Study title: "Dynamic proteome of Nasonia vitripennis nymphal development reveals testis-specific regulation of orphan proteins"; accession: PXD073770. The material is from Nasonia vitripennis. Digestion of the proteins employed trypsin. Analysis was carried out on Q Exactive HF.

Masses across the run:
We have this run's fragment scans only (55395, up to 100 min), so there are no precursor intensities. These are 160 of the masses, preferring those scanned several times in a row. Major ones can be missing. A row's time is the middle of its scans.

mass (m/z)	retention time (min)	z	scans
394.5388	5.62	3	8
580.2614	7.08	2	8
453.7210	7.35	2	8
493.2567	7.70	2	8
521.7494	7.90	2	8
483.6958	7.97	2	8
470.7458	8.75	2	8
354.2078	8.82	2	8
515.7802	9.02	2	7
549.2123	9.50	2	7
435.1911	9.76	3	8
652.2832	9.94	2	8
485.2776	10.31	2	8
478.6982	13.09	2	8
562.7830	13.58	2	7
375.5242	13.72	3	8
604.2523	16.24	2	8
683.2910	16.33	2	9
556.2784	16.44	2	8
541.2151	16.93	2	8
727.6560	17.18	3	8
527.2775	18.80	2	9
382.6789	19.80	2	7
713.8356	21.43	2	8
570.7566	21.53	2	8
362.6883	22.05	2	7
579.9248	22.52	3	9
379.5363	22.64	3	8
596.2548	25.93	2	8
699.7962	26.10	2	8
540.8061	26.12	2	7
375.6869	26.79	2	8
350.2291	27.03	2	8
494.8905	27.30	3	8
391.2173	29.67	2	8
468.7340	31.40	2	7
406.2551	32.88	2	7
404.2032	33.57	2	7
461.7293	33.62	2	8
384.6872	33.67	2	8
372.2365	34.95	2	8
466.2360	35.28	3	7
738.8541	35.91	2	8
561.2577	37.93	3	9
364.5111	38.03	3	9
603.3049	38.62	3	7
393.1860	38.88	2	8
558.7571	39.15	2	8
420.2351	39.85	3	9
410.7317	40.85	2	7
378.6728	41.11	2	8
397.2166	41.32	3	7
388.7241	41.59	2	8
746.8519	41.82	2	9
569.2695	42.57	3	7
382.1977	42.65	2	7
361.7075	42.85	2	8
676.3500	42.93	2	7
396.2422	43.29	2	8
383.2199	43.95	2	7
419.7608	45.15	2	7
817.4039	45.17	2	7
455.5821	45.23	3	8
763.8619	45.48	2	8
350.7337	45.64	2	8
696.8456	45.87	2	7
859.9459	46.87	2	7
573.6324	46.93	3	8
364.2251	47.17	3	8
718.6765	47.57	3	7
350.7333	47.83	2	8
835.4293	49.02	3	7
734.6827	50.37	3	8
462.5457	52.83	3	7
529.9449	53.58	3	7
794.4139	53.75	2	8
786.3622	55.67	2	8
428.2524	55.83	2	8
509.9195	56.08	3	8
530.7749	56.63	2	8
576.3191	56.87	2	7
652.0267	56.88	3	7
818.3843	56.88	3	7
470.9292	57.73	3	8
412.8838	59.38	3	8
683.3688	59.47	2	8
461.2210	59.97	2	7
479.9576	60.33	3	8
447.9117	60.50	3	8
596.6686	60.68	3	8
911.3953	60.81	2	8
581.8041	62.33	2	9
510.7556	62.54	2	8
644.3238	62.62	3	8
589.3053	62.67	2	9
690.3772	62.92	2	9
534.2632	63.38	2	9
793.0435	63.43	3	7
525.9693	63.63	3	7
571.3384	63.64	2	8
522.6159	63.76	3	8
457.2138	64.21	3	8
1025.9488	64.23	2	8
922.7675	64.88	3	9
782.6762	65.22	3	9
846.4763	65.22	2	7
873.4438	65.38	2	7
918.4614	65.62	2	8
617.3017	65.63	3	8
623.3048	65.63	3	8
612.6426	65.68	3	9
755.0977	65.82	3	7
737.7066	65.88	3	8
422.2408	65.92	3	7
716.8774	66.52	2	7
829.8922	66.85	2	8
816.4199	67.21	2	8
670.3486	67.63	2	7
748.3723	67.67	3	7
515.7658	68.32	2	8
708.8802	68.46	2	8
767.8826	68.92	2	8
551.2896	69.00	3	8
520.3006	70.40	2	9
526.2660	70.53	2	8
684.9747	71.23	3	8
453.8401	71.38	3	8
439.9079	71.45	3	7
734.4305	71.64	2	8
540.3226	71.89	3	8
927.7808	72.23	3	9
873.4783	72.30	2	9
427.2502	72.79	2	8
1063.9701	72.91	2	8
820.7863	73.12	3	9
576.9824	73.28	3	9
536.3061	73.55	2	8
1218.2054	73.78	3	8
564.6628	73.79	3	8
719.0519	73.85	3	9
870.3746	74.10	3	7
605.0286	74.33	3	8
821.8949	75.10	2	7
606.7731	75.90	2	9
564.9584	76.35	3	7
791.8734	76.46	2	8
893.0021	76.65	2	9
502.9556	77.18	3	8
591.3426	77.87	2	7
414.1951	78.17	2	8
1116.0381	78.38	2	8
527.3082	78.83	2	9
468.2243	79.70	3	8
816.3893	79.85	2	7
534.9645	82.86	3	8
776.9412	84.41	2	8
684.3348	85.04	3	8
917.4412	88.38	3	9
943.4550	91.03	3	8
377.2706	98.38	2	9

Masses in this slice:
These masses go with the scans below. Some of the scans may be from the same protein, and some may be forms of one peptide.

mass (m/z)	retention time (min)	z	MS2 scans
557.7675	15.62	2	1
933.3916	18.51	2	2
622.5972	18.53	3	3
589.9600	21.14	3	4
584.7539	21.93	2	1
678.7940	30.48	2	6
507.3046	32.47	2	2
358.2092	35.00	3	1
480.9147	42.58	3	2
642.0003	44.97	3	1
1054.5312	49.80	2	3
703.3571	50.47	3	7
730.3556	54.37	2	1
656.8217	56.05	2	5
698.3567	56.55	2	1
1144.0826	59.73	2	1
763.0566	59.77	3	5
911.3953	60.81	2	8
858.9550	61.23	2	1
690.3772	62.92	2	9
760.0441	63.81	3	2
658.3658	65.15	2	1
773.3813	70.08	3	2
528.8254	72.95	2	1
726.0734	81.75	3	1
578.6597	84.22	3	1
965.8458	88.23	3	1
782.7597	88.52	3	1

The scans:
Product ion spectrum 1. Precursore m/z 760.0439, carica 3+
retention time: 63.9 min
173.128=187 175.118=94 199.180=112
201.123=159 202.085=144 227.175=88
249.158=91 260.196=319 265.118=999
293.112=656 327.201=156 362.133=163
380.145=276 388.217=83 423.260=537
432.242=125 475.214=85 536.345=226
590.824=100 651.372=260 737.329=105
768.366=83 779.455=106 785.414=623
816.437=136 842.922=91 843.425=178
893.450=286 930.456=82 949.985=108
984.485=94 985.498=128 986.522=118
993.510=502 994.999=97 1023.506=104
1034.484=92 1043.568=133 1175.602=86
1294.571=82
Peak labels: 260.196 [y_2+ +IK]; 423.260 [y_3+ +Y]; 536.345 [y_4+ +L]; 651.372 [y_5+ +D]; 779.455 [y_6+ +K]; 930.456 [y_7+ +C(triox)]; 785.414 [y_13++]; 842.922 [y_14++ +D]; 893.450 [y_15++ +T]; 949.985 [y_16++ +L]; 993.510 [y_17++ +S]; 293.112 [b_2+ +YE]; 380.145 [b_3+ +S]; 984.485 [y_8-NH3+]; 362.133 [b_3-H2O+]; 475.214 [b_4-H2O+]; 265.118 [a_2+]; 173.128 [internal SL-CO]; 201.123 [internal SL]; 327.201 [internal PTK]; 843.425 [y_14++ iso1]
Sequences that fit:
- YESLTDPTKLEAC(triox)KDLYIK (confidence 90%)
Protein: Heat shock protein 83 (A0A7M7GKI1)

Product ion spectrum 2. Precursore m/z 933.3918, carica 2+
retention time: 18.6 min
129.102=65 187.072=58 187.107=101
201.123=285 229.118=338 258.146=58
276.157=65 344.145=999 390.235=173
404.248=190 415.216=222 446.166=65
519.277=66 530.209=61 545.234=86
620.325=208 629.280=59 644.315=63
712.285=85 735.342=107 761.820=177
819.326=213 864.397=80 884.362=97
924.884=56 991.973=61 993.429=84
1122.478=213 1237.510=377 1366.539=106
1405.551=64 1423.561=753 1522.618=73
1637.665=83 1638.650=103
Peak labels: 276.157 [y_2+ +EK]; 404.248 [y_3+ +K]; 519.277 [y_4+ +D]; 620.325 [y_5+ +T]; 735.342 [y_6+ +D]; 864.397 [y_7+ +E]; 993.429 [y_8+ +E]; 1122.478 [y_9+ +E]; 1237.510 [y_10+ +D]; 1366.539 [y_11+ +E]; 1423.561 [y_12+ +G]; 712.285 [y_12++]; 1522.618 [y_13+ +V]; 761.820 [y_13++]; 1637.665 [y_14+ +D]; 819.326 [y_14++]; 229.118 [b_2+ +VE]; 344.145 [b_3+ +D]; 629.280 [b_6+ +VGE]; 129.102 [y_1-H2O+]; 258.146 [y_2-H2O+]; 1405.551 [y_12-H2O+]; 201.123 [a_2+]; 924.884 [parent-NH3++]; 187.072 [internal GE]
Sequences that fit:
- VEDVGEDEEEDTDKEK (confidence 99%)
Protein: Heat shock protein 83 (A0A7M7GKI1)

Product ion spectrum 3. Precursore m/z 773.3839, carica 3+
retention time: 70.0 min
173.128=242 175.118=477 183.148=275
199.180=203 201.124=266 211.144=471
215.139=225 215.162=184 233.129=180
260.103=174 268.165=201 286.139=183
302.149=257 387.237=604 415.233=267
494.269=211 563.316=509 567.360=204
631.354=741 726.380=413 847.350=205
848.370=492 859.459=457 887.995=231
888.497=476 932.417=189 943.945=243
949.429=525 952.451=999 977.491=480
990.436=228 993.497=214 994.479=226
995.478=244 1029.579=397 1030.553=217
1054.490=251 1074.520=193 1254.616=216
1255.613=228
Peak labels: 175.118 [y_1+ +R]; 848.370 [y_7+]; 949.429 [y_8+ +T]; 952.451 [y_17++]; 1054.490 [y_19++ +GF]; 211.144 [b_2+ +LP]; 268.165 [b_3+ +G]; 415.233 [b_4+ +F]; 943.945 [y_17-NH3++]; 494.269 [b_5-H2O+]; 183.148 [a_2+]; 387.237 [a_4+]; 302.149 [internal PGF]
Sequences that fit:
- LPGFPLVSVTENDTNDDSKNR (confidence 90%)
Protein: Aminopeptidase (A0A7M7ITN2)

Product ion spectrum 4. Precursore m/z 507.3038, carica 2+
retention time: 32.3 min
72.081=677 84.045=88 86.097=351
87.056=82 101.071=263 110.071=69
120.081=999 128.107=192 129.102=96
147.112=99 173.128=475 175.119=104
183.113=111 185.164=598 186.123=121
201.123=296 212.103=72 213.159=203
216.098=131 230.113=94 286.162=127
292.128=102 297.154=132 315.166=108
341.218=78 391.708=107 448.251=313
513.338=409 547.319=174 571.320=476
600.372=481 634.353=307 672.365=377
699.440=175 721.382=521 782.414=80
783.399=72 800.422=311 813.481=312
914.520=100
Peak labels: 147.112 [y_1+ +K]; 513.338 [y_5+]; 600.372 [y_6+ +S]; 699.440 [y_7+ +V]; 813.481 [y_8+ +N]; 914.520 [y_9+ +T]; 201.123 [b_2+ +VT]; 315.166 [b_3+ +N]; 129.102 [y_1-H2O+]; 341.218 [y_7-H2O++]; 183.113 [b_2-H2O+]; 297.154 [b_3-H2O+]; 173.128 [a_2+]; 72.081 [immonium V]; 86.097 [immonium L/I]; 87.056 [immonium N]
Sequences that fit:
- VTNVSPGLVK (confidence 99%)
Protein: Uncharacterized protein (A0A7M7GCZ7)

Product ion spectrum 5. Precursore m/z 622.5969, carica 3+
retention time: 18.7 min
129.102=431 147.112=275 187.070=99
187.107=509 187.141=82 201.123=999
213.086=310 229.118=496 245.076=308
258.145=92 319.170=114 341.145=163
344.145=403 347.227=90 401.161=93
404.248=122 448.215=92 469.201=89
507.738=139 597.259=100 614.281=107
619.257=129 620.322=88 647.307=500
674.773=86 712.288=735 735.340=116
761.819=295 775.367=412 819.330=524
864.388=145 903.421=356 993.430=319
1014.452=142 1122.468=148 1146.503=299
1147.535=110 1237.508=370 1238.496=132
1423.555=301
The same neutral mass as scan 2, at another charge and at about the same time. The peaks in common include that scan's y_7+, y_8+, y_9+, y_10+, y_12+, y_12++, y_13++ and y_14++.
Peak labels: 147.112 [y_1+ +K]; 404.248 [y_3+ +KE]; 620.322 [y_5+ +TD]; 735.340 [y_6+ +D]; 864.388 [y_7+ +E]; 993.430 [y_8+ +E]; 1122.468 [y_9+ +E]; 1237.508 [y_10+ +D]; 619.257 [y_10++]; 1423.555 [y_12+ +GE]; 712.288 [y_12++]; 761.819 [y_13++ +V]; 819.330 [y_14++ +D]; 229.118 [b_2+ +VE]; 344.145 [b_3+ +D]; 129.102 [y_1-H2O+]; 258.145 [y_2-H2O+]; 674.773 [y_11-H2O++]; 201.123 [a_2+]; 187.070 [internal GE]; 245.076 [internal ED]; 401.161 [internal EDVG]
Sequences that fit:
- VEDVGEDEEEDTDKEK (confidence 99%)
Protein: Heat shock protein 83 (A0A7M7GKI1)

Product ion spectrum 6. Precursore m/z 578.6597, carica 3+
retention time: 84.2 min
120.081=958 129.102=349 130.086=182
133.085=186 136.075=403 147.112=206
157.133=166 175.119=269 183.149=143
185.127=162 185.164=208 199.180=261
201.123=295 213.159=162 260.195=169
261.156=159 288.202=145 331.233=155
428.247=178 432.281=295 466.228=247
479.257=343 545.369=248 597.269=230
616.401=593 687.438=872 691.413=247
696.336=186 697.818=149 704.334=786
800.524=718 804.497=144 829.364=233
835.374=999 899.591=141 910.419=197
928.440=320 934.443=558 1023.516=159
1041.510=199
Peak labels: 147.112 [y_1+ +K]; 260.195 [y_2+ +L]; 331.233 [y_3+ +A]; 432.281 [y_4+ +T]; 545.369 [y_5+ +I]; 616.401 [y_6+ +A]; 687.438 [y_7+ +A]; 800.524 [y_8+ +L]; 899.591 [y_9+ +V]; 704.334 [b_7+]; 835.374 [b_8+ +M]; 934.443 [b_9+ +V]; 129.102 [y_1-H2O+]; 130.086 [y_1-NH3+]; 157.133 [internal LA-CO]; 185.127 [internal LA]; 185.164 [internal VL-CO]; 213.159 [internal VL]; 466.228 [internal PPAAE]; 597.269 [internal PPAAEM]
Sequences that fit:
- THPPAAEMVLAAITALK (confidence 99%)
Protein: H15 domain-containing protein (A0A7M7LNX1)
Apparently also in the isolation window: EDELRDAVLLVFANK, 3+, precursor 577.98. Ions: 261.156 [y_2+]; 479.257 [y_4+]; 691.413 [y_6+]; 804.497 [y_7+]; 829.364 [b_7+]; 928.440 [b_8+]

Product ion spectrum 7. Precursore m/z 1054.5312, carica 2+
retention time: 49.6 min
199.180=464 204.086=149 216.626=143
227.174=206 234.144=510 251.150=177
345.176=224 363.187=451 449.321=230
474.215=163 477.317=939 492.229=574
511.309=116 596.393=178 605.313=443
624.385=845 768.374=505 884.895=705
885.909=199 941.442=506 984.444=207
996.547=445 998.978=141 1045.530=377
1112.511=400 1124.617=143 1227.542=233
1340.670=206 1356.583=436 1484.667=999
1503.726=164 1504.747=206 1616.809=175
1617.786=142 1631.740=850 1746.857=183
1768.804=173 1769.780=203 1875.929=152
Peak labels: 234.144 [y_2+ +SK]; 363.187 [y_3+ +E]; 492.229 [y_4+ +E]; 605.313 [y_5+ +L]; 768.374 [y_6+ +Y]; 984.444 [y_8+ +SE]; 1112.511 [y_9+ +Q]; 1227.542 [y_10+ +D]; 1356.583 [y_11+ +E]; 1484.667 [y_12+ +K]; 1631.740 [y_13+ +F]; 1768.804 [y_14+ +H]; 884.895 [y_14++]; 941.442 [y_15++ +L]; 227.174 [b_2+ +II]; 477.317 [b_4+ +LH]; 624.385 [b_5+ +F]; 996.547 [b_8+ +KED]; 1124.617 [b_9+ +Q]; 1340.670 [b_11+ +SE]; 1503.726 [b_12+ +Y]; 1616.809 [b_13+ +L]; 345.176 [y_3-H2O+]; 474.215 [y_4-H2O+]; 199.180 [a_2+]; 449.321 [a_4+]; 596.393 [a_5+]; 1045.530 [parent-H2O++]; 251.150 [internal LH]
Sequences that fit:
- IILHFKEDQSEYLEESK (confidence 99%)
Protein: Heat shock protein 83 (A0A7M7GKI1)

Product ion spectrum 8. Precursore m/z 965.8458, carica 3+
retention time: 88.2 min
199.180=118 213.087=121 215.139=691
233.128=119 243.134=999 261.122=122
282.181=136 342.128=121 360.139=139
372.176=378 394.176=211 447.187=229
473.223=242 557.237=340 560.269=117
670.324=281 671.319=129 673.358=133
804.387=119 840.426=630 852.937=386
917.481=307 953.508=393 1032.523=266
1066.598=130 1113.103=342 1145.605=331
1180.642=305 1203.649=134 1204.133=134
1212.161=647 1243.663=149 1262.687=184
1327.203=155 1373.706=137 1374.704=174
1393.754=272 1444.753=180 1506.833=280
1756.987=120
Peak labels: 394.176 [y_3+ +C(cam)SK]; 557.237 [y_4+ +Y]; 670.324 [y_5+ +L]; 840.426 [y_7+ +GL]; 953.508 [y_8+ +L]; 1066.598 [y_9+ +L]; 1180.642 [y_10+ +N]; 1393.754 [y_12+ +NV]; 1506.833 [y_13+ +I]; 1756.987 [y_15+ +HI]; 1113.103 [y_19++]; 1212.161 [y_21++ +PT]; 1262.687 [y_22++ +T]; 1327.203 [y_23++ +E]; 243.134 [b_2+ +IE]; 372.176 [b_3+ +E]; 473.223 [b_4+ +T]; 671.319 [b_6+ +PT]; 1203.649 [y_21-NH3++]; 215.139 [a_2+]; 342.128 [internal EET-H2O]; 360.139 [internal EET]
Sequences that fit:
- IEETPTPELEHIINVNLLGLLYC(cam)SK (confidence 99%)
Protein: Uncharacterized protein (A0A7M7GCZ7)

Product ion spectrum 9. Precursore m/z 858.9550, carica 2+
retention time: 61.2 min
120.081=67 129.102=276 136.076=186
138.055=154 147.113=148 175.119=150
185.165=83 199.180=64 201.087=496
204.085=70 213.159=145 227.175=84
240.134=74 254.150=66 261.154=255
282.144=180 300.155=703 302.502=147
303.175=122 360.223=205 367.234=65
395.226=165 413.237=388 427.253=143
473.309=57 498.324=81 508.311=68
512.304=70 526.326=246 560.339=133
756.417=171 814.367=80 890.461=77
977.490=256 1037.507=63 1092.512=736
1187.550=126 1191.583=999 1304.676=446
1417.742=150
Peak labels: 147.113 [y_1+ +K]; 261.154 [y_2+ +N]; 360.223 [y_3+ +V]; 473.309 [y_4+ +I]; 560.339 [y_5+ +S]; 890.461 [y_8+ +ENS]; 977.490 [y_9+ +S]; 1092.512 [y_10+ +D]; 1191.583 [y_11+ +V]; 1304.676 [y_12+ +L]; 1417.742 [y_13+ +L]; 201.087 [b_2+ +EA]; 300.155 [b_3+ +V]; 413.237 [b_4+ +L]; 526.326 [b_5+ +L]; 129.102 [y_1-H2O+]; 282.144 [b_3-H2O+]; 395.226 [b_4-H2O+]; 508.311 [b_5-H2O+]; 498.324 [a_5+]; 185.165 [internal VL-CO]; 199.180 [internal LL-CO]; 213.159 [internal VL]; 227.175 [internal LL]
Sequences that fit:
- EAVLLVDSENSSIVNK (confidence 99%)
Protein: Aminopeptidase (A0A7M7ITN2)

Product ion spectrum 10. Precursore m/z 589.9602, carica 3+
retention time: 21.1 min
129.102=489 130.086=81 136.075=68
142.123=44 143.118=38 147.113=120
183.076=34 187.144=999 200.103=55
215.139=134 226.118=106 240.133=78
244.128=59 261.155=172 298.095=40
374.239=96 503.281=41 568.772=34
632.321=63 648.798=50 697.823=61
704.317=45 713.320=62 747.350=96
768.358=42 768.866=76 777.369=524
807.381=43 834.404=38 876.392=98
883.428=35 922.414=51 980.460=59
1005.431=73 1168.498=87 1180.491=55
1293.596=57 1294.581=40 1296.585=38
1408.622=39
Peak labels: 147.113 [y_1+ +K]; 261.155 [y_2+ +N]; 374.239 [y_3+ +L]; 503.281 [y_4+ +E]; 632.321 [y_5+ +E]; 747.350 [y_6+ +D]; 876.392 [y_7+ +E]; 1005.431 [y_8+ +E]; 1168.498 [y_9+ +Y]; 1296.585 [y_10+ +K]; 648.798 [y_10++]; 713.320 [y_11++ +E]; 777.369 [y_12++ +K]; 215.139 [b_2+ +TI]; 568.772 [b_9++]; 697.823 [b_11++ +EE]; 129.102 [y_1-H2O+]; 130.086 [y_1-NH3+]; 244.128 [y_2-NH3+]; 704.317 [y_11-H2O++]; 768.358 [y_12-H2O++]; 187.144 [a_2+]; 136.075 [immonium Y]; 768.866 [y_12-H2O++ iso1]
Sequences that fit:
- TIKEKYEEDEELNK (confidence 99%)
Protein: Heat shock protein 83 (A0A7M7GKI1)

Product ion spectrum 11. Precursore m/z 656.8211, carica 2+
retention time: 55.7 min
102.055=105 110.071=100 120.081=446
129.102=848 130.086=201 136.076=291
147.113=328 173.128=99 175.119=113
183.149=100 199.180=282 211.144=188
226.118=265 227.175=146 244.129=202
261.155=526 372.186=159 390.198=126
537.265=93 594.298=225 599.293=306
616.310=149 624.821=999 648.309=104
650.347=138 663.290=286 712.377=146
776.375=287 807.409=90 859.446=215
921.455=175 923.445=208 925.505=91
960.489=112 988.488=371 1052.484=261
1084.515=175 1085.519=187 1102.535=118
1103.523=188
Peak labels: 147.113 [y_1+ +K]; 261.155 [y_2+ +N]; 390.198 [y_3+ +E]; 537.265 [y_4+ +F]; 650.347 [y_5+ +L]; 663.290 [b_5+]; 776.375 [b_6+ +L]; 923.445 [b_7+ +F]; 1052.484 [b_8+ +E]; 129.102 [y_1-H2O+]; 130.086 [y_1-NH3+]; 244.129 [y_2-NH3+]; 372.186 [y_3-H2O+]; 599.293 [b_5-CH4SO+]; 712.377 [b_6-CH4SO+]; 859.446 [b_7-CH4SO+]; 988.488 [b_8-CH4SO+]; 1102.535 [b_9-CH4SO+]; 624.821 [parent-CH4SO++]; 648.309 [parent-NH3++]; 102.055 [immonium E]; 120.081 [immonium F]
Sequences that fit:
- RM(ox)PFDLFENK (confidence 99%)
Protein: Heat shock protein 83 (A0A7M7GKI1)
Apparently also in the isolation window: LLYNNVSNFAR, 2+, precursor 655.85. Ions: 175.119 [y_1+]; 227.175 [b_2+]; 594.298 [y_5+]; 807.409 [y_7+]; 921.455 [y_8+]; 1084.515 [y_9+]

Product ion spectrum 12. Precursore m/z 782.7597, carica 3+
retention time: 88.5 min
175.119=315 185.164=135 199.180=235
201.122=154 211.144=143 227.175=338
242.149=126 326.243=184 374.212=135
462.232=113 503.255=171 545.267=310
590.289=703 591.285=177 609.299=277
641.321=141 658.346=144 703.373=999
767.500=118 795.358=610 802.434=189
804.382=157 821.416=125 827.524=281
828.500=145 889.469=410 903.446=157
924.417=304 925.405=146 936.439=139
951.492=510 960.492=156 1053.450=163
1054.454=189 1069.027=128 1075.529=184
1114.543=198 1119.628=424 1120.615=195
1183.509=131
Peak labels: 175.119 [y_1+ +R]; 374.212 [y_3+ +AQ]; 503.255 [y_4+ +E]; 590.289 [y_5+ +S]; 703.373 [y_6+ +I]; 802.434 [y_7+ +V]; 889.469 [y_8+ +S]; 960.492 [y_9+ +A]; 1075.529 [y_10+ +D]; 227.175 [b_2+ +LL]; 326.243 [b_3+ +V]; 767.500 [b_7+]; 199.180 [a_2+]; 201.122 [internal LS]; 242.149 [internal QL]
Sequences that fit:
- LLVLSQLVEFEDASVISEAQR (confidence 99%)
Protein: Aminopeptidase (A0A7M7ITN2)

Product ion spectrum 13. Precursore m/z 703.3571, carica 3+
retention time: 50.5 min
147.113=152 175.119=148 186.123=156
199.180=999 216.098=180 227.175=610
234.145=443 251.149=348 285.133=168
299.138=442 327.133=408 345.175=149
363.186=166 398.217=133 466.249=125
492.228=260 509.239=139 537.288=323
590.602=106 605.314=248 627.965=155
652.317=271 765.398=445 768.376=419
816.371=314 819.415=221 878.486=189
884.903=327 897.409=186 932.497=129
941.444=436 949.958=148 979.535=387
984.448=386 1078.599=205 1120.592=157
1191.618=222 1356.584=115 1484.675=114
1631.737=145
Same neutral mass as scan 7, in a different charge state. The peaks in common include that scan's y_5+, y_6+, y_8+, y_11+, y_12+, y_13+, y_14++ and y_15++.
Peak labels: 147.113 [y_1+ +K]; 234.145 [y_2+ +S]; 363.186 [y_3+ +E]; 492.228 [y_4+ +E]; 605.314 [y_5+ +L]; 768.376 [y_6+ +Y]; 897.409 [y_7+ +E]; 984.448 [y_8+ +S]; 1356.584 [y_11+ +EDQ]; 1484.675 [y_12+ +K]; 1631.737 [y_13+ +F]; 816.371 [y_13++]; 884.903 [y_14++ +H]; 941.444 [y_15++ +L]; 627.965 [y_15+++]; 227.175 [b_2+ +II]; 345.175 [y_3-H2O+]; 199.180 [a_2+]; 216.098 [internal QS]; 251.149 [internal LH]; 285.133 [internal HF]; 398.217 [internal LHF]
Sequences that fit:
- IILHFKEDQSEYLEESK (confidence 99%)
Protein: Heat shock protein 83 (A0A7M7GKI1)

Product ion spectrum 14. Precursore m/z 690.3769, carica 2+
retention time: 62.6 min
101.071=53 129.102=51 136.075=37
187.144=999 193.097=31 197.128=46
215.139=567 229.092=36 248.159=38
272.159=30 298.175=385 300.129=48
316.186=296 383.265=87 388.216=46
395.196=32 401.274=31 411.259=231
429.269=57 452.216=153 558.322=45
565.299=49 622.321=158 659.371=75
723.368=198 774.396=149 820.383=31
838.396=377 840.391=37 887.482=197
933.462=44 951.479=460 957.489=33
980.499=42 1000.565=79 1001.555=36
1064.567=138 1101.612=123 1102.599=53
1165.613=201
Peak labels: 248.159 [y_2+ +TK]; 395.196 [y_3+ +M(ox)]; 452.216 [y_4+ +G]; 565.299 [y_5+ +I]; 622.321 [y_6+ +G]; 723.368 [y_7+ +T]; 838.396 [y_8+ +D]; 951.479 [y_9+ +I]; 1064.567 [y_10+ +I]; 1165.613 [y_11+ +T]; 215.139 [b_2+ +TL]; 316.186 [b_3+ +T]; 429.269 [b_4+ +I]; 129.102 [y_1-H2O+]; 388.216 [y_4-CH4SO+]; 558.322 [y_6-CH4SO+]; 659.371 [y_7-CH4SO+]; 774.396 [y_8-CH4SO+]; 820.383 [y_8-H2O+]; 887.482 [y_9-CH4SO+]; 933.462 [y_9-H2O+]; 1000.565 [y_10-CH4SO+]; 1101.612 [y_11-CH4SO+]; 197.128 [b_2-H2O+]; 298.175 [b_3-H2O+]; 411.259 [b_4-H2O+]; 187.144 [a_2+]; 401.274 [a_4+]; 272.159 [internal TGI]
Sequences that fit:
- TLTIIDTGIGM(ox)TK (confidence 99%)
Protein: Heat shock protein 83 (A0A7M7GKI1)

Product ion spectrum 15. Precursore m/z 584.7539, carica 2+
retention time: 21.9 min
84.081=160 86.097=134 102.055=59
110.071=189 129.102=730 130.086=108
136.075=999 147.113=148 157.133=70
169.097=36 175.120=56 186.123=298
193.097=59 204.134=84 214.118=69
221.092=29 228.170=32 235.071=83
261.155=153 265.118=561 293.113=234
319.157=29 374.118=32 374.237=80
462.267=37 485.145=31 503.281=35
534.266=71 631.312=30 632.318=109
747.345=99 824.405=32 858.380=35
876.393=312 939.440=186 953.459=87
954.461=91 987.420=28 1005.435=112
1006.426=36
Relative to scan 10, this peptide measures about 599.37 Da lighter. The peaks in common include scan 10's y_1+, y_2+, y_3+, y_4+, y_5+, y_6+, y_7+ and y_8+.
Peak labels: 147.113 [y_1+ +K]; 261.155 [y_2+ +N]; 374.237 [y_3+ +L]; 503.281 [y_4+ +E]; 632.318 [y_5+ +E]; 747.345 [y_6+ +D]; 876.393 [y_7+ +E]; 1005.435 [y_8+ +E]; 293.113 [b_2+ +YE]; 129.102 [y_1-H2O+]; 130.086 [y_1-NH3+]; 858.380 [y_7-H2O+]; 987.420 [y_8-H2O+]; 265.118 [a_2+]; 374.118 [internal EED]; 84.081 [immonium K-NH3]; 86.097 [immonium L/I]; 102.055 [immonium E]; 136.075 [immonium Y]
Sequences that fit:
- YEEDEELNK (confidence 99%)
Protein: Heat shock protein 83 (A0A7M7GKI1)

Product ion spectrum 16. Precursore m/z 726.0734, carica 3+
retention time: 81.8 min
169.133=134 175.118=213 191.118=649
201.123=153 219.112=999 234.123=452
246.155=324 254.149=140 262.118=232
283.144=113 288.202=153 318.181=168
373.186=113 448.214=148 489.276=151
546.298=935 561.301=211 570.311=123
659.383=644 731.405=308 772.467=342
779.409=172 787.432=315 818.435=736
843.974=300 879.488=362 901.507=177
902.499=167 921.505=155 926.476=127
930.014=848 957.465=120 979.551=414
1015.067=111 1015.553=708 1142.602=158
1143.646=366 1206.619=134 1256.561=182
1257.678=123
Peak labels: 175.118 [y_1+ +R]; 288.202 [y_2+ +I]; 489.276 [y_4+ +SN]; 546.298 [y_5+ +G]; 659.383 [y_6+ +I]; 772.467 [y_7+ +L]; 901.507 [y_8+ +E]; 1015.553 [y_9+ +N]; 1143.646 [y_10+ +K]; 787.432 [y_14++]; 843.974 [y_15++ +L]; 879.488 [y_16++ +A]; 930.014 [y_17++ +T]; 979.551 [y_18++ +V]; 1015.067 [y_19++ +A]; 219.112 [b_2+ +FA]; 318.181 [b_3+ +V]; 921.505 [y_17-NH3++]; 1257.678 [b_12-H2O+]; 191.118 [a_2+]; 201.123 [internal VT]
Sequences that fit:
- FAVTALSETLKNELIGSNIR (confidence 99%)
Protein: Uncharacterized protein (A0A7M7GCZ7)

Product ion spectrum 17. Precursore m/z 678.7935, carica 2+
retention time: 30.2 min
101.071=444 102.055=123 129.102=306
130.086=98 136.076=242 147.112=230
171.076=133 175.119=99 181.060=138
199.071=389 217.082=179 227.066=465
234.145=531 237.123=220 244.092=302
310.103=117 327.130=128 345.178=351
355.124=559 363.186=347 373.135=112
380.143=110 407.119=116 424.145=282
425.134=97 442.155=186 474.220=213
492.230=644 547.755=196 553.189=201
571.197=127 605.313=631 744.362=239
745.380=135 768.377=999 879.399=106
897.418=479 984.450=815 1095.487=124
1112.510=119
Compared with scan 7, this peptide measures about 751.48 Da lighter. The peaks in common include that scan's y_2+, y_3+, y_4+, y_5+, y_6+, y_8+ and y_9+. Moved by the same mass: scan 7's b_9+ to 373.135 (b_3+ here).
Peak labels: 147.112 [y_1+ +K]; 234.145 [y_2+ +S]; 363.186 [y_3+ +E]; 492.230 [y_4+ +E]; 605.313 [y_5+ +L]; 768.377 [y_6+ +Y]; 897.418 [y_7+ +E]; 984.450 [y_8+ +S]; 1112.510 [y_9+ +Q]; 373.135 [b_3+ +EDQ]; 129.102 [y_1-H2O+]; 130.086 [y_1-NH3+]; 345.178 [y_3-H2O+]; 474.220 [y_4-H2O+]; 1095.487 [y_9-NH3+]; 547.755 [y_9-H2O++]; 227.066 [b_2-H2O+]; 355.124 [b_3-H2O+]; 442.155 [b_4-H2O+]; 571.197 [b_5-H2O+]; 102.055 [a_1+]; 217.082 [a_2+]; 244.092 [internal DQ]; 380.143 [internal SEY]; 101.071 [immonium Q]; 136.076 [immonium Y]
Sequences that fit:
- EDQSEYLEESK (confidence 99%)
Protein: Heat shock protein 83 (A0A7M7GKI1)

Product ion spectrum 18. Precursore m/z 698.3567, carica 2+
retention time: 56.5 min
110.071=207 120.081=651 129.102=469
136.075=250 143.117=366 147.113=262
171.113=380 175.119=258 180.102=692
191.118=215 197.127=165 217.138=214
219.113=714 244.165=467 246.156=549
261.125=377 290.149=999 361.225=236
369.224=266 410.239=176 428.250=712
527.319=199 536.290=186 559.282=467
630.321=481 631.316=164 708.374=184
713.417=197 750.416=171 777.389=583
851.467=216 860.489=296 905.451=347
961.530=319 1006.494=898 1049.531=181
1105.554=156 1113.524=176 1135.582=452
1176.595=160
Peak labels: 175.119 [y_1+ +R]; 246.156 [y_2+ +A]; 559.282 [y_5+ +PTD]; 630.321 [y_6+ +A]; 777.389 [y_7+ +F]; 905.451 [y_8+ +Q]; 1006.494 [y_9+ +T]; 1105.554 [y_10+ +V]; 1176.595 [y_11+ +A]; 219.113 [b_2+ +FA]; 290.149 [b_3+ +A]; 191.118 [a_2+]; 143.117 [internal AV-CO]; 171.113 [internal AV]; 120.081 [immonium F]
Sequences that fit:
- FAAVTQFAPTDAR selected as M+1 (confidence 99%)
Protein: Aminopeptidase (A0A7M7ITN2)

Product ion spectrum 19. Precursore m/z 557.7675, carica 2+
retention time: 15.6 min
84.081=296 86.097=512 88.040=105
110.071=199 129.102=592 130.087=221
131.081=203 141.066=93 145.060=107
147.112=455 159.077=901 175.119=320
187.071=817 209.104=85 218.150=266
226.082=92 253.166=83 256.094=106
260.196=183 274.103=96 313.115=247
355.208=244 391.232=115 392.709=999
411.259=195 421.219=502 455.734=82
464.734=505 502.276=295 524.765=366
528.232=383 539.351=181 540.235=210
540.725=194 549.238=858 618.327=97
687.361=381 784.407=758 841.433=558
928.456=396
Peak labels: 147.112 [y_1+ +K]; 218.150 [y_2+ +A]; 355.208 [y_3+ +H]; 502.276 [y_4+ +F]; 687.361 [y_6+ +GQ]; 784.407 [y_7+ +P]; 392.709 [y_7++]; 841.433 [y_8+ +G]; 421.219 [y_8++]; 928.456 [y_9+ +S]; 464.734 [y_9++]; 187.071 [b_2+ +DA]; 274.103 [b_3+ +S]; 129.102 [y_1-H2O+]; 130.087 [y_1-NH3+]; 455.734 [y_9-H2O++]; 256.094 [b_3-H2O+]; 313.115 [b_4-H2O+]; 88.040 [a_1+]; 159.077 [a_2+]; 145.060 [internal SG]; 209.104 [internal HA]; 84.081 [immonium K-NH3]; 110.071 [immonium H]
Sequences that fit:
- DASGPGQFHAK (confidence 99%)
Protein: Uncharacterized protein (A0A7M7GCZ7)

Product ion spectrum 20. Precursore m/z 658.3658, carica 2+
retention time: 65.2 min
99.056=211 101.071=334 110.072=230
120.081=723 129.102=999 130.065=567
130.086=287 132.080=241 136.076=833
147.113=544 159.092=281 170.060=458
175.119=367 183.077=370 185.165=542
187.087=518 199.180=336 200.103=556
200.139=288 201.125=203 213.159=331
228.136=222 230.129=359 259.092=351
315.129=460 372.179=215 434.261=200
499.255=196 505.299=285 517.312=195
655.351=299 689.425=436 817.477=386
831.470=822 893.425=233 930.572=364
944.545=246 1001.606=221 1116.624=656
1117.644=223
Peak labels: 147.113 [y_1+ +K]; 434.261 [y_4+ +SVT]; 505.299 [y_5+ +A]; 689.425 [y_7+ +AI]; 817.477 [y_8+ +Q]; 930.572 [y_9+ +L]; 1001.606 [y_10+ +A]; 1116.624 [y_11+ +D]; 200.103 [b_2+ +AQ]; 315.129 [b_3+ +D]; 499.255 [b_5+ +AL]; 129.102 [y_1-H2O+]; 130.086 [y_1-NH3+]; 183.077 [b_2-NH3+]; 101.071 [immonium Q]
Sequences that fit:
- AQDALQAIASVTK (confidence 99%)
Protein: Aminopeptidase (A0A7M7ITN2)

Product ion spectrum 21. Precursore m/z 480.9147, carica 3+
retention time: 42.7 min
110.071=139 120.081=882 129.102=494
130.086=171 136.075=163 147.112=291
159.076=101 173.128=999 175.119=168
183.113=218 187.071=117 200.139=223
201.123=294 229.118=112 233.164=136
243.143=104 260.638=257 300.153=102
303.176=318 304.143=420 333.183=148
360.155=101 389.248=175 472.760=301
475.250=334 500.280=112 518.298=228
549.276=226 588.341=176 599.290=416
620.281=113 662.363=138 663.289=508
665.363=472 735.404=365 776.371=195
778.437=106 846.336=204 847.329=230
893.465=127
Against scan 11, this peptide measures about 128.09 Da heavier. Shared peaks include that scan's b_5+, b_6+ and y_1+. Shifted by that mass: that scan's y_2+ to 389.248 (y_3+ here), y_3+ to 518.298 (y_4+ here), y_4+ to 665.363 (y_5+ here), y_5+ to 778.437 (y_6+ here).
Peak labels: 147.112 [y_1+ +K]; 389.248 [y_3+ +NK]; 518.298 [y_4+ +E]; 665.363 [y_5+ +F]; 333.183 [y_5++]; 778.437 [y_6+ +L]; 893.465 [y_7+ +D]; 304.143 [b_2+ +RM(ox)]; 663.289 [b_5+ +PFD]; 776.371 [b_6+ +L]; 129.102 [y_1-H2O+]; 130.086 [y_1-NH3+]; 500.280 [y_4-H2O+]; 599.290 [b_5-CH4SO+]; 360.155 [internal PFD]; 120.081 [immonium F]
Sequences that fit:
- RM(ox)PFDLFENKK (confidence 99%)
Protein: Heat shock protein 83 (A0A7M7GKI1)

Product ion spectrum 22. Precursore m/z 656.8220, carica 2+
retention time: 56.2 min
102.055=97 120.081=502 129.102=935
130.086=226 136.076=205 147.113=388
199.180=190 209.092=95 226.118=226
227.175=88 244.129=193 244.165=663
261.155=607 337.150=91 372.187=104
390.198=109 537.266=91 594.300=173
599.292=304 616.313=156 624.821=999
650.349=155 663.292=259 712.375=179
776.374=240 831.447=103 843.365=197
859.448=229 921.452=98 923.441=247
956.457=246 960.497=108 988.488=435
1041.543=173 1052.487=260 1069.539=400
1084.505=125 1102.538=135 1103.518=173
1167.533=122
The same precursor as scan 11. The peaks in common include that scan's b_6+, b_7+, b_8+, y_1+, y_2+, y_3+, y_4+ and y_5+.
Peak labels: 147.113 [y_1+ +K]; 261.155 [y_2+ +N]; 390.198 [y_3+ +E]; 537.266 [y_4+ +F]; 650.349 [y_5+ +L]; 663.292 [b_5+]; 776.374 [b_6+ +L]; 923.441 [b_7+ +F]; 1052.487 [b_8+ +E]; 129.102 [y_1-H2O+]; 130.086 [y_1-NH3+]; 244.129 [y_2-NH3+]; 372.187 [y_3-H2O+]; 599.292 [b_5-CH4SO+]; 712.375 [b_6-CH4SO+]; 859.448 [b_7-CH4SO+]; 988.488 [b_8-CH4SO+]; 624.821 [parent-CH4SO++]; 102.055 [immonium E]; 120.081 [immonium F]
Sequences that fit:
- RM(ox)PFDLFENK (confidence 99%)
Protein: Heat shock protein 83 (A0A7M7GKI1)

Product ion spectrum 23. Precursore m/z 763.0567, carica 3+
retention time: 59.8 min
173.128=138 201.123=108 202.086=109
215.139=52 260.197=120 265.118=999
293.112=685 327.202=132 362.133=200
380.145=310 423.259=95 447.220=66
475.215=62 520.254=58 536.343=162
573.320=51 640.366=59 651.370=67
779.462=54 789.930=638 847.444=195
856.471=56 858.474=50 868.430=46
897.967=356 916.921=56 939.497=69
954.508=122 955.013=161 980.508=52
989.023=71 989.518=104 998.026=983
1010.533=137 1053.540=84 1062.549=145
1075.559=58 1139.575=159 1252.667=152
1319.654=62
Compared with scan 1, this peptide measures about 9.04 Da heavier. The peaks in common include that scan's b_2+, b_3+, y_2+, y_3+, y_4+, y_5+ and y_6+. Moved by the same mass, divided by the ion's charge: scan 1's y_7+ to 939.497, y_13++ to 789.930, y_14++ to 847.444, y_15++ to 897.967, y_16++ to 954.508.
Peak labels: 260.197 [y_2+ +IK]; 423.259 [y_3+ +Y]; 536.343 [y_4+ +L]; 651.370 [y_5+ +D]; 779.462 [y_6+ +K]; 939.497 [y_7+ +C(cam)]; 1010.533 [y_8+ +A]; 1139.575 [y_9+ +E]; 1252.667 [y_10+ +L]; 789.930 [y_13++ +PTK]; 847.444 [y_14++ +D]; 897.967 [y_15++ +T]; 954.508 [y_16++ +L]; 998.026 [y_17++ +S]; 1062.549 [y_18++ +E]; 293.112 [b_2+ +YE]; 380.145 [b_3+ +S]; 989.023 [y_17-H2O++]; 989.518 [y_17-NH3++]; 1053.540 [y_18-H2O++]; 362.133 [b_3-H2O+]; 475.215 [b_4-H2O+]; 265.118 [a_2+]; 173.128 [internal SL-CO]; 201.123 [internal SL]; 215.139 [internal LT]; 327.202 [internal PTK]; 640.366 [internal PTKLEA]; 955.013 [y_16++ iso1]
Sequences that fit:
- YESLTDPTKLEAC(cam)KDLYIK (confidence 99%)
Protein: Heat shock protein 83 (A0A7M7GKI1)

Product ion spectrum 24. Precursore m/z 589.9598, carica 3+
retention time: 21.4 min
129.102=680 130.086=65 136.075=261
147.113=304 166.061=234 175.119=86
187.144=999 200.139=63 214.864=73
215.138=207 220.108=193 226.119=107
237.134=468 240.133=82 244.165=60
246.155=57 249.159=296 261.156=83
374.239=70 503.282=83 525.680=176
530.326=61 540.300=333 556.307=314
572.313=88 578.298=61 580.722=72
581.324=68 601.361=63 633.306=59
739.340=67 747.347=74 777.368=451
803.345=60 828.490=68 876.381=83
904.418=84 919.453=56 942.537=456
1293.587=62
The same precursor as scan 10 and at about the same time. Shared peaks include that scan's b_2+, y_1+, y_2+, y_3+, y_4+, y_6+ and y_12++.
Peak labels: 147.113 [y_1+ +K]; 261.156 [y_2+ +N]; 374.239 [y_3+ +L]; 503.282 [y_4+ +E]; 747.347 [y_6+ +DE]; 777.368 [y_12++]; 215.138 [b_2+ +TI]; 129.102 [y_1-H2O+]; 130.086 [y_1-NH3+]; 187.144 [a_2+]; 136.075 [immonium Y]
Sequences that fit:
- TIKEKYEEDEELNK (confidence 99%)
Protein: Heat shock protein 83 (A0A7M7GKI1)

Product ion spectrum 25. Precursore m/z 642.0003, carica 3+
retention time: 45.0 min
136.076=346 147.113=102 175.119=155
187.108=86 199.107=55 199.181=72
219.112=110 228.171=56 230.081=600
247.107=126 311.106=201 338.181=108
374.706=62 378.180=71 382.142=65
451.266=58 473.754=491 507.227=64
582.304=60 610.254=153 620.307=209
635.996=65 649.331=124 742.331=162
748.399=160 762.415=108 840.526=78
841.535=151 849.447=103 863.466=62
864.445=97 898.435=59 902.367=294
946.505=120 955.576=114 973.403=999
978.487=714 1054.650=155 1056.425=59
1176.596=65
Peak labels: 147.113 [y_1+ +K]; 378.180 [y_3+ +AC(cam)]; 507.227 [y_4+ +E]; 620.307 [y_5+ +L]; 748.399 [y_6+ +K]; 374.706 [y_6++]; 849.447 [y_7+ +T]; 946.505 [y_8+ +P]; 473.754 [y_8++]; 649.331 [b_5+]; 762.415 [b_6+ +L]; 863.466 [b_7+ +T]; 978.487 [b_8+ +D]; 1176.596 [b_10+ +PT]; 635.996 [parent-H2O+++]; 199.107 [internal PT]; 136.076 [immonium Y]
Sequences that fit:
- IRYESLTDPTKLEAC(cam)K (confidence 99%)
Protein: Heat shock protein 83 (A0A7M7GKI1)

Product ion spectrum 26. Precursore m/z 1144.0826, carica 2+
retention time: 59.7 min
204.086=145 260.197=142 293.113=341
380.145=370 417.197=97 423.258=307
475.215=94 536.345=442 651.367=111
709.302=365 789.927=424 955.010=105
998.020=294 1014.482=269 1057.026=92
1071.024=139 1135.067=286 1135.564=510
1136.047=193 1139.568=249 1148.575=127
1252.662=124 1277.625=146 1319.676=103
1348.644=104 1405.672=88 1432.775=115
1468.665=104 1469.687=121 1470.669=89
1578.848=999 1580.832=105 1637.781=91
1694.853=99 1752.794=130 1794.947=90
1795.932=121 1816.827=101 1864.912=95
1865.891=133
The same neutral mass as scan 23, in a different charge state and at about the same time. The peaks in common include scan 23's y_2+, y_3+, y_4+, y_5+, y_9+, y_10+, y_13++ and y_17++.
Peak labels: 260.197 [y_2+ +IK]; 423.258 [y_3+ +Y]; 536.345 [y_4+ +L]; 651.367 [y_5+ +D]; 1139.568 [y_9+]; 1252.662 [y_10+ +L]; 1578.848 [y_13+ +PTK]; 789.927 [y_13++]; 1794.947 [y_15+ +TD]; 998.020 [y_17++ +SL]; 293.113 [b_2+ +YE]; 380.145 [b_3+ +S]; 709.302 [b_6+ +LTD]; 1148.575 [b_10+]; 1277.625 [b_11+ +E]; 1348.644 [b_12+ +A]; 1864.912 [b_16+]; 1014.482 [b_17++ +Y]; 1071.024 [b_18++ +I]; 475.215 [b_4-H2O+]; 1135.067 [parent-H2O++]; 1135.564 [parent-NH3++]; 417.197 [internal SLTD]
Sequences that fit:
- YESLTDPTKLEAC(cam)KDLYIK (confidence 99%)
Protein: Heat shock protein 83 (A0A7M7GKI1)

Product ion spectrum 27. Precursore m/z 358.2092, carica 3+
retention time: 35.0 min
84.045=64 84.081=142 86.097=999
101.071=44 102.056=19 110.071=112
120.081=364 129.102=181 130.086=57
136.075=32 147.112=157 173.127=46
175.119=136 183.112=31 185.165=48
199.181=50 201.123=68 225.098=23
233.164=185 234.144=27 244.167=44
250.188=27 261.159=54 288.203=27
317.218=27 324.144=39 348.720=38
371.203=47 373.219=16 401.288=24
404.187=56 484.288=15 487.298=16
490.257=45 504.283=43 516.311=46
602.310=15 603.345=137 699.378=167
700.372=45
Peak labels: 147.112 [y_1+ +K]; 234.144 [y_2+ +S]; 371.203 [y_3+ +H]; 484.288 [y_4+ +I]; 699.378 [y_6+ +SQ]; 261.159 [b_2+ +IF]; 129.102 [y_1-H2O+]; 130.086 [y_1-NH3+]; 233.164 [a_2+]; 173.127 [internal LS-CO]; 183.112 [internal LS-H2O]; 201.123 [internal LS]; 225.098 [internal HS]; 84.045 [immonium Q-NH3]; 84.081 [immonium K-NH3]; 86.097 [immonium L/I]; 101.071 [immonium Q]; 110.071 [immonium H]; 120.081 [immonium F]
Sequences that fit:
- IFLSQIHSK (confidence 99%)
Protein: Aminopeptidase (A0A7M7ITN2)

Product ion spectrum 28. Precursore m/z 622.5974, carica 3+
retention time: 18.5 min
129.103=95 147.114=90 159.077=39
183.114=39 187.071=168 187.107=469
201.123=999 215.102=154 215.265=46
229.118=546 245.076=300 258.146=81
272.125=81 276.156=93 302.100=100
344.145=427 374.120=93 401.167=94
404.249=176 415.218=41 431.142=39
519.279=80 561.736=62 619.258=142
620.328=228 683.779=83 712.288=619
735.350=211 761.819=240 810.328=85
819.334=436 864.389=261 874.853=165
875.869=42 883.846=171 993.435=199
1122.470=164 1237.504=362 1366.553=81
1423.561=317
Same neutral mass as scan 2, at another charge and at about the same time. Recurring here: scan 2's y_8+, y_9+, y_10+, y_11+, y_12+, y_12++, y_13++ and y_14++.
Peak labels: 147.114 [y_1+ +K]; 276.156 [y_2+ +E]; 404.249 [y_3+ +K]; 519.279 [y_4+ +D]; 620.328 [y_5+ +T]; 735.350 [y_6+ +D]; 864.389 [y_7+ +E]; 993.435 [y_8+ +E]; 1122.470 [y_9+ +E]; 561.736 [y_9++]; 1237.504 [y_10+ +D]; 619.258 [y_10++]; 1366.553 [y_11+ +E]; 683.779 [y_11++]; 1423.561 [y_12+ +G]; 712.288 [y_12++]; 761.819 [y_13++ +V]; 819.334 [y_14++ +D]; 883.846 [y_15++ +E]; 229.118 [b_2+ +VE]; 344.145 [b_3+ +D]; 129.103 [y_1-H2O+]; 258.146 [y_2-H2O+]; 810.328 [y_14-H2O++]; 874.853 [y_15-H2O++]; 201.123 [a_2+]; 159.077 [internal GE-CO]; 187.071 [internal GE]; 187.107 [internal DV-CO]; 215.102 [internal DV]; 245.076 [internal ED]; 272.125 [internal DVG]; 302.100 [internal GED]; 374.120 [internal EDE]; 401.167 [internal EDVG]; 431.142 [internal GEDE]
Sequences that fit:
- VEDVGEDEEEDTDKEK (confidence 99%)
Protein: Heat shock protein 83 (A0A7M7GKI1)

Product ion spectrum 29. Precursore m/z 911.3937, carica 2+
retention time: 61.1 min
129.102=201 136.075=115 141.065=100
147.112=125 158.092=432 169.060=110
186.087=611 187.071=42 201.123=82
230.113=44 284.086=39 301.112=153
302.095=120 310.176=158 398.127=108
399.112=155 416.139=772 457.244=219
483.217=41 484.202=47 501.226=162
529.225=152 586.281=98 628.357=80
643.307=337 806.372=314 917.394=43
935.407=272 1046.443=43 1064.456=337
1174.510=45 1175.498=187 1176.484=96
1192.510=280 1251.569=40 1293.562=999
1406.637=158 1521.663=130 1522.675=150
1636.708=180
Peak labels: 147.112 [y_1+ +K]; 310.176 [y_2+ +Y]; 457.244 [y_3+ +F]; 586.281 [y_4+ +E]; 643.307 [y_5+ +G]; 806.372 [y_6+ +Y]; 935.407 [y_7+ +E]; 1064.456 [y_8+ +E]; 1192.510 [y_9+ +Q]; 1293.562 [y_10+ +T]; 1406.637 [y_11+ +I]; 1521.663 [y_12+ +D]; 1636.708 [y_13+ +D]; 186.087 [b_2+ +NA]; 301.112 [b_3+ +D]; 416.139 [b_4+ +D]; 529.225 [b_5+ +I]; 129.102 [y_1-H2O+]; 917.394 [y_7-H2O+]; 1046.443 [y_8-H2O+]; 1174.510 [y_9-H2O+]; 1175.498 [y_9-NH3+]; 169.060 [b_2-NH3+]; 284.086 [b_3-NH3+]; 398.127 [b_4-H2O+]; 399.112 [b_4-NH3+]; 158.092 [a_2+]; 501.226 [a_5+]; 187.071 [internal AD]; 230.113 [internal TQ]; 302.095 [internal ADD]; 136.075 [immonium Y]; 1522.675 [y_12+ iso1]
Sequences that fit:
- NADDITQEEYGEFYK (confidence 99%)
Protein: Heat shock protein 83 (A0A7M7GKI1)

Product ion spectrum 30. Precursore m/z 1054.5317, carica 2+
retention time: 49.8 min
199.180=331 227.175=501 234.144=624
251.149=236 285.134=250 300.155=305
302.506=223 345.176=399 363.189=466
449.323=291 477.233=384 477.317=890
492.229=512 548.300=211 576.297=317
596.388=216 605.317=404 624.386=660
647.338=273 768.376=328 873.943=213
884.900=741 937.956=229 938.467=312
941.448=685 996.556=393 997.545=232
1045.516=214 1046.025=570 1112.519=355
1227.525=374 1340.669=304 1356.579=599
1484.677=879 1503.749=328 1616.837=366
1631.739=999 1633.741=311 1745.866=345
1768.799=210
Same neutral mass as scan 13, in a different charge state. Shared peaks include that scan's y_4+, y_5+, y_6+, y_11+, y_12+, y_13+, y_14++ and y_15++.
Peak labels: 234.144 [y_2+ +SK]; 363.189 [y_3+ +E]; 492.229 [y_4+ +E]; 605.317 [y_5+ +L]; 768.376 [y_6+ +Y]; 1112.519 [y_9+ +QSE]; 1227.525 [y_10+ +D]; 1356.579 [y_11+ +E]; 1484.677 [y_12+ +K]; 1631.739 [y_13+ +F]; 1768.799 [y_14+ +H]; 884.900 [y_14++]; 941.448 [y_15++ +L]; 227.175 [b_2+ +II]; 477.317 [b_4+ +LH]; 624.386 [b_5+ +F]; 996.556 [b_8+ +KED]; 1340.669 [b_11+ +QSE]; 1503.749 [b_12+ +Y]; 1616.837 [b_13+ +L]; 1745.866 [b_14+ +E]; 937.956 [b_15++ +E]; 345.176 [y_3-H2O+]; 199.180 [a_2+]; 449.323 [a_4+]; 596.388 [a_5+]; 1045.516 [parent-H2O++]; 1046.025 [parent-NH3++]; 251.149 [internal LH]; 285.134 [internal HF]
Sequences that fit:
- IILHFKEDQSEYLEESK (confidence 99%)
Protein: Heat shock protein 83 (A0A7M7GKI1)

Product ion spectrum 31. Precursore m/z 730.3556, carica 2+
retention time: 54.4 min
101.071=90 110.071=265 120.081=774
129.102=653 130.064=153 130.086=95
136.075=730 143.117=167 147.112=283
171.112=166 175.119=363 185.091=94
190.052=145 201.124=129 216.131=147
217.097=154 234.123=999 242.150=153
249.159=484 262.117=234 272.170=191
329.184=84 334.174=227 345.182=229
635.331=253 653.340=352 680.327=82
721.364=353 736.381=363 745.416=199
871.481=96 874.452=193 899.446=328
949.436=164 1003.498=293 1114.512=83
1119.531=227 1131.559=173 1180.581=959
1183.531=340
Peak labels: -
Sequences that fit: no reliable match

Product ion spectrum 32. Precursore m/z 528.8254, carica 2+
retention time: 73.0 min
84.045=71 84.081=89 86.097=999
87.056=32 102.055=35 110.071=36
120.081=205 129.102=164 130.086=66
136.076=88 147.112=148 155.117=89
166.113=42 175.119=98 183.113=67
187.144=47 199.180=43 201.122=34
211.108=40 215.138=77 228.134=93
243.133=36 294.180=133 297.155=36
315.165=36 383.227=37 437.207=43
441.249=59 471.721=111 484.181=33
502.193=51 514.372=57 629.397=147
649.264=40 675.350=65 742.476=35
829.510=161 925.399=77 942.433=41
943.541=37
Peak labels: 175.119 [y_1+ +R]; 514.372 [y_4+ +LLI]; 629.397 [y_5+ +D]; 742.476 [y_6+ +I]; 829.510 [y_7+ +S]; 943.541 [y_8+ +N]; 228.134 [b_2+ +LN]; 315.165 [b_3+ +S]; 211.108 [b_2-NH3+]; 297.155 [b_3-H2O+]; 183.113 [internal SI-H2O]; 201.122 [internal SI]; 86.097 [immonium L/I]; 87.056 [immonium N]
Sequences that fit:
- LNSIDLLIR (confidence 99%)
Protein: Aminopeptidase (A0A7M7ITN2)

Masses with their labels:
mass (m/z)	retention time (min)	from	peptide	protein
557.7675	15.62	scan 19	DASGPGQFHAK	Uncharacterized protein (A0A7M7GCZ7)
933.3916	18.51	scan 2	VEDVGEDEEEDTDKEK	Heat shock protein 83 (A0A7M7GKI1)
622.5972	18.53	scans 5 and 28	VEDVGEDEEEDTDKEK	Heat shock protein 83 (A0A7M7GKI1)
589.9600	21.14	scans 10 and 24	TIKEKYEEDEELNK	Heat shock protein 83 (A0A7M7GKI1)
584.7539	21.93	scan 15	YEEDEELNK	Heat shock protein 83 (A0A7M7GKI1)
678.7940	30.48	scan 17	EDQSEYLEESK	Heat shock protein 83 (A0A7M7GKI1)
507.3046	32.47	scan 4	VTNVSPGLVK	Uncharacterized protein (A0A7M7GCZ7)
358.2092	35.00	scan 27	IFLSQIHSK	Aminopeptidase (A0A7M7ITN2)
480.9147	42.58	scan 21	RM(ox)PFDLFENKK	Heat shock protein 83 (A0A7M7GKI1)
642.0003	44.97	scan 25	IRYESLTDPTKLEAC(cam)K	Heat shock protein 83 (A0A7M7GKI1)
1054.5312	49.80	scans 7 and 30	IILHFKEDQSEYLEESK	Heat shock protein 83 (A0A7M7GKI1)
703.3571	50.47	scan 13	IILHFKEDQSEYLEESK	Heat shock protein 83 (A0A7M7GKI1)
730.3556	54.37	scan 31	not assigned	-
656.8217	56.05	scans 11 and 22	RM(ox)PFDLFENK	Heat shock protein 83 (A0A7M7GKI1)
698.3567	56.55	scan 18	FAAVTQFAPTDAR selected as M+1	Aminopeptidase (A0A7M7ITN2)
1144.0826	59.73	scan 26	YESLTDPTKLEAC(cam)KDLYIK	Heat shock protein 83 (A0A7M7GKI1)
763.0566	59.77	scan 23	YESLTDPTKLEAC(cam)KDLYIK	Heat shock protein 83 (A0A7M7GKI1)
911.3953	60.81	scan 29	NADDITQEEYGEFYK	Heat shock protein 83 (A0A7M7GKI1)
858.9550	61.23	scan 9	EAVLLVDSENSSIVNK	Aminopeptidase (A0A7M7ITN2)
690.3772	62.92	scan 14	TLTIIDTGIGM(ox)TK	Heat shock protein 83 (A0A7M7GKI1)
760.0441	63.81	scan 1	YESLTDPTKLEAC(triox)KDLYIK	Heat shock protein 83 (A0A7M7GKI1)
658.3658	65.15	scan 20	AQDALQAIASVTK	Aminopeptidase (A0A7M7ITN2)
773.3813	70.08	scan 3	LPGFPLVSVTENDTNDDSKNR	Aminopeptidase (A0A7M7ITN2)
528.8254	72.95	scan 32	LNSIDLLIR	Aminopeptidase (A0A7M7ITN2)
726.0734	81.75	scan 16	FAVTALSETLKNELIGSNIR	Uncharacterized protein (A0A7M7GCZ7)
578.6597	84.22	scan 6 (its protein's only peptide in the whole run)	THPPAAEMVLAAITALK	H15 domain-containing protein (A0A7M7LNX1) (rests on one peptide)
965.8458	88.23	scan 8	IEETPTPELEHIINVNLLGLLYC(cam)SK	Uncharacterized protein (A0A7M7GCZ7)
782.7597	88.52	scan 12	LLVLSQLVEFEDASVISEAQR	Aminopeptidase (A0A7M7ITN2)

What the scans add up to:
- Scans 1, 2, 5, 7, 10, 11, 13, 14, 15, 17, 21, 22, 23, 24, 25, 26, 28, 29 and 30: 11 peptides of Heat shock protein 83 (A0A7M7GKI1). These scans cover residues 58-78, 87-99, 185-201, 250-265, 271-284, 292-306 and 338-348 of its 723 residues.
- Scans 3, 9, 12, 18, 20, 27 and 32: 7 peptides of Aminopeptidase (A0A7M7ITN2). These scans cover residues 68-76, 147-159, 298-313, 470-490, 654-662, 680-700 and 779-791 of its 887 residues.
- Scans 4, 8, 16 and 19: 4 peptides of Uncharacterized protein (A0A7M7GCZ7). These scans cover residues 314-324, 363-387 and 429-458 of its 513 residues.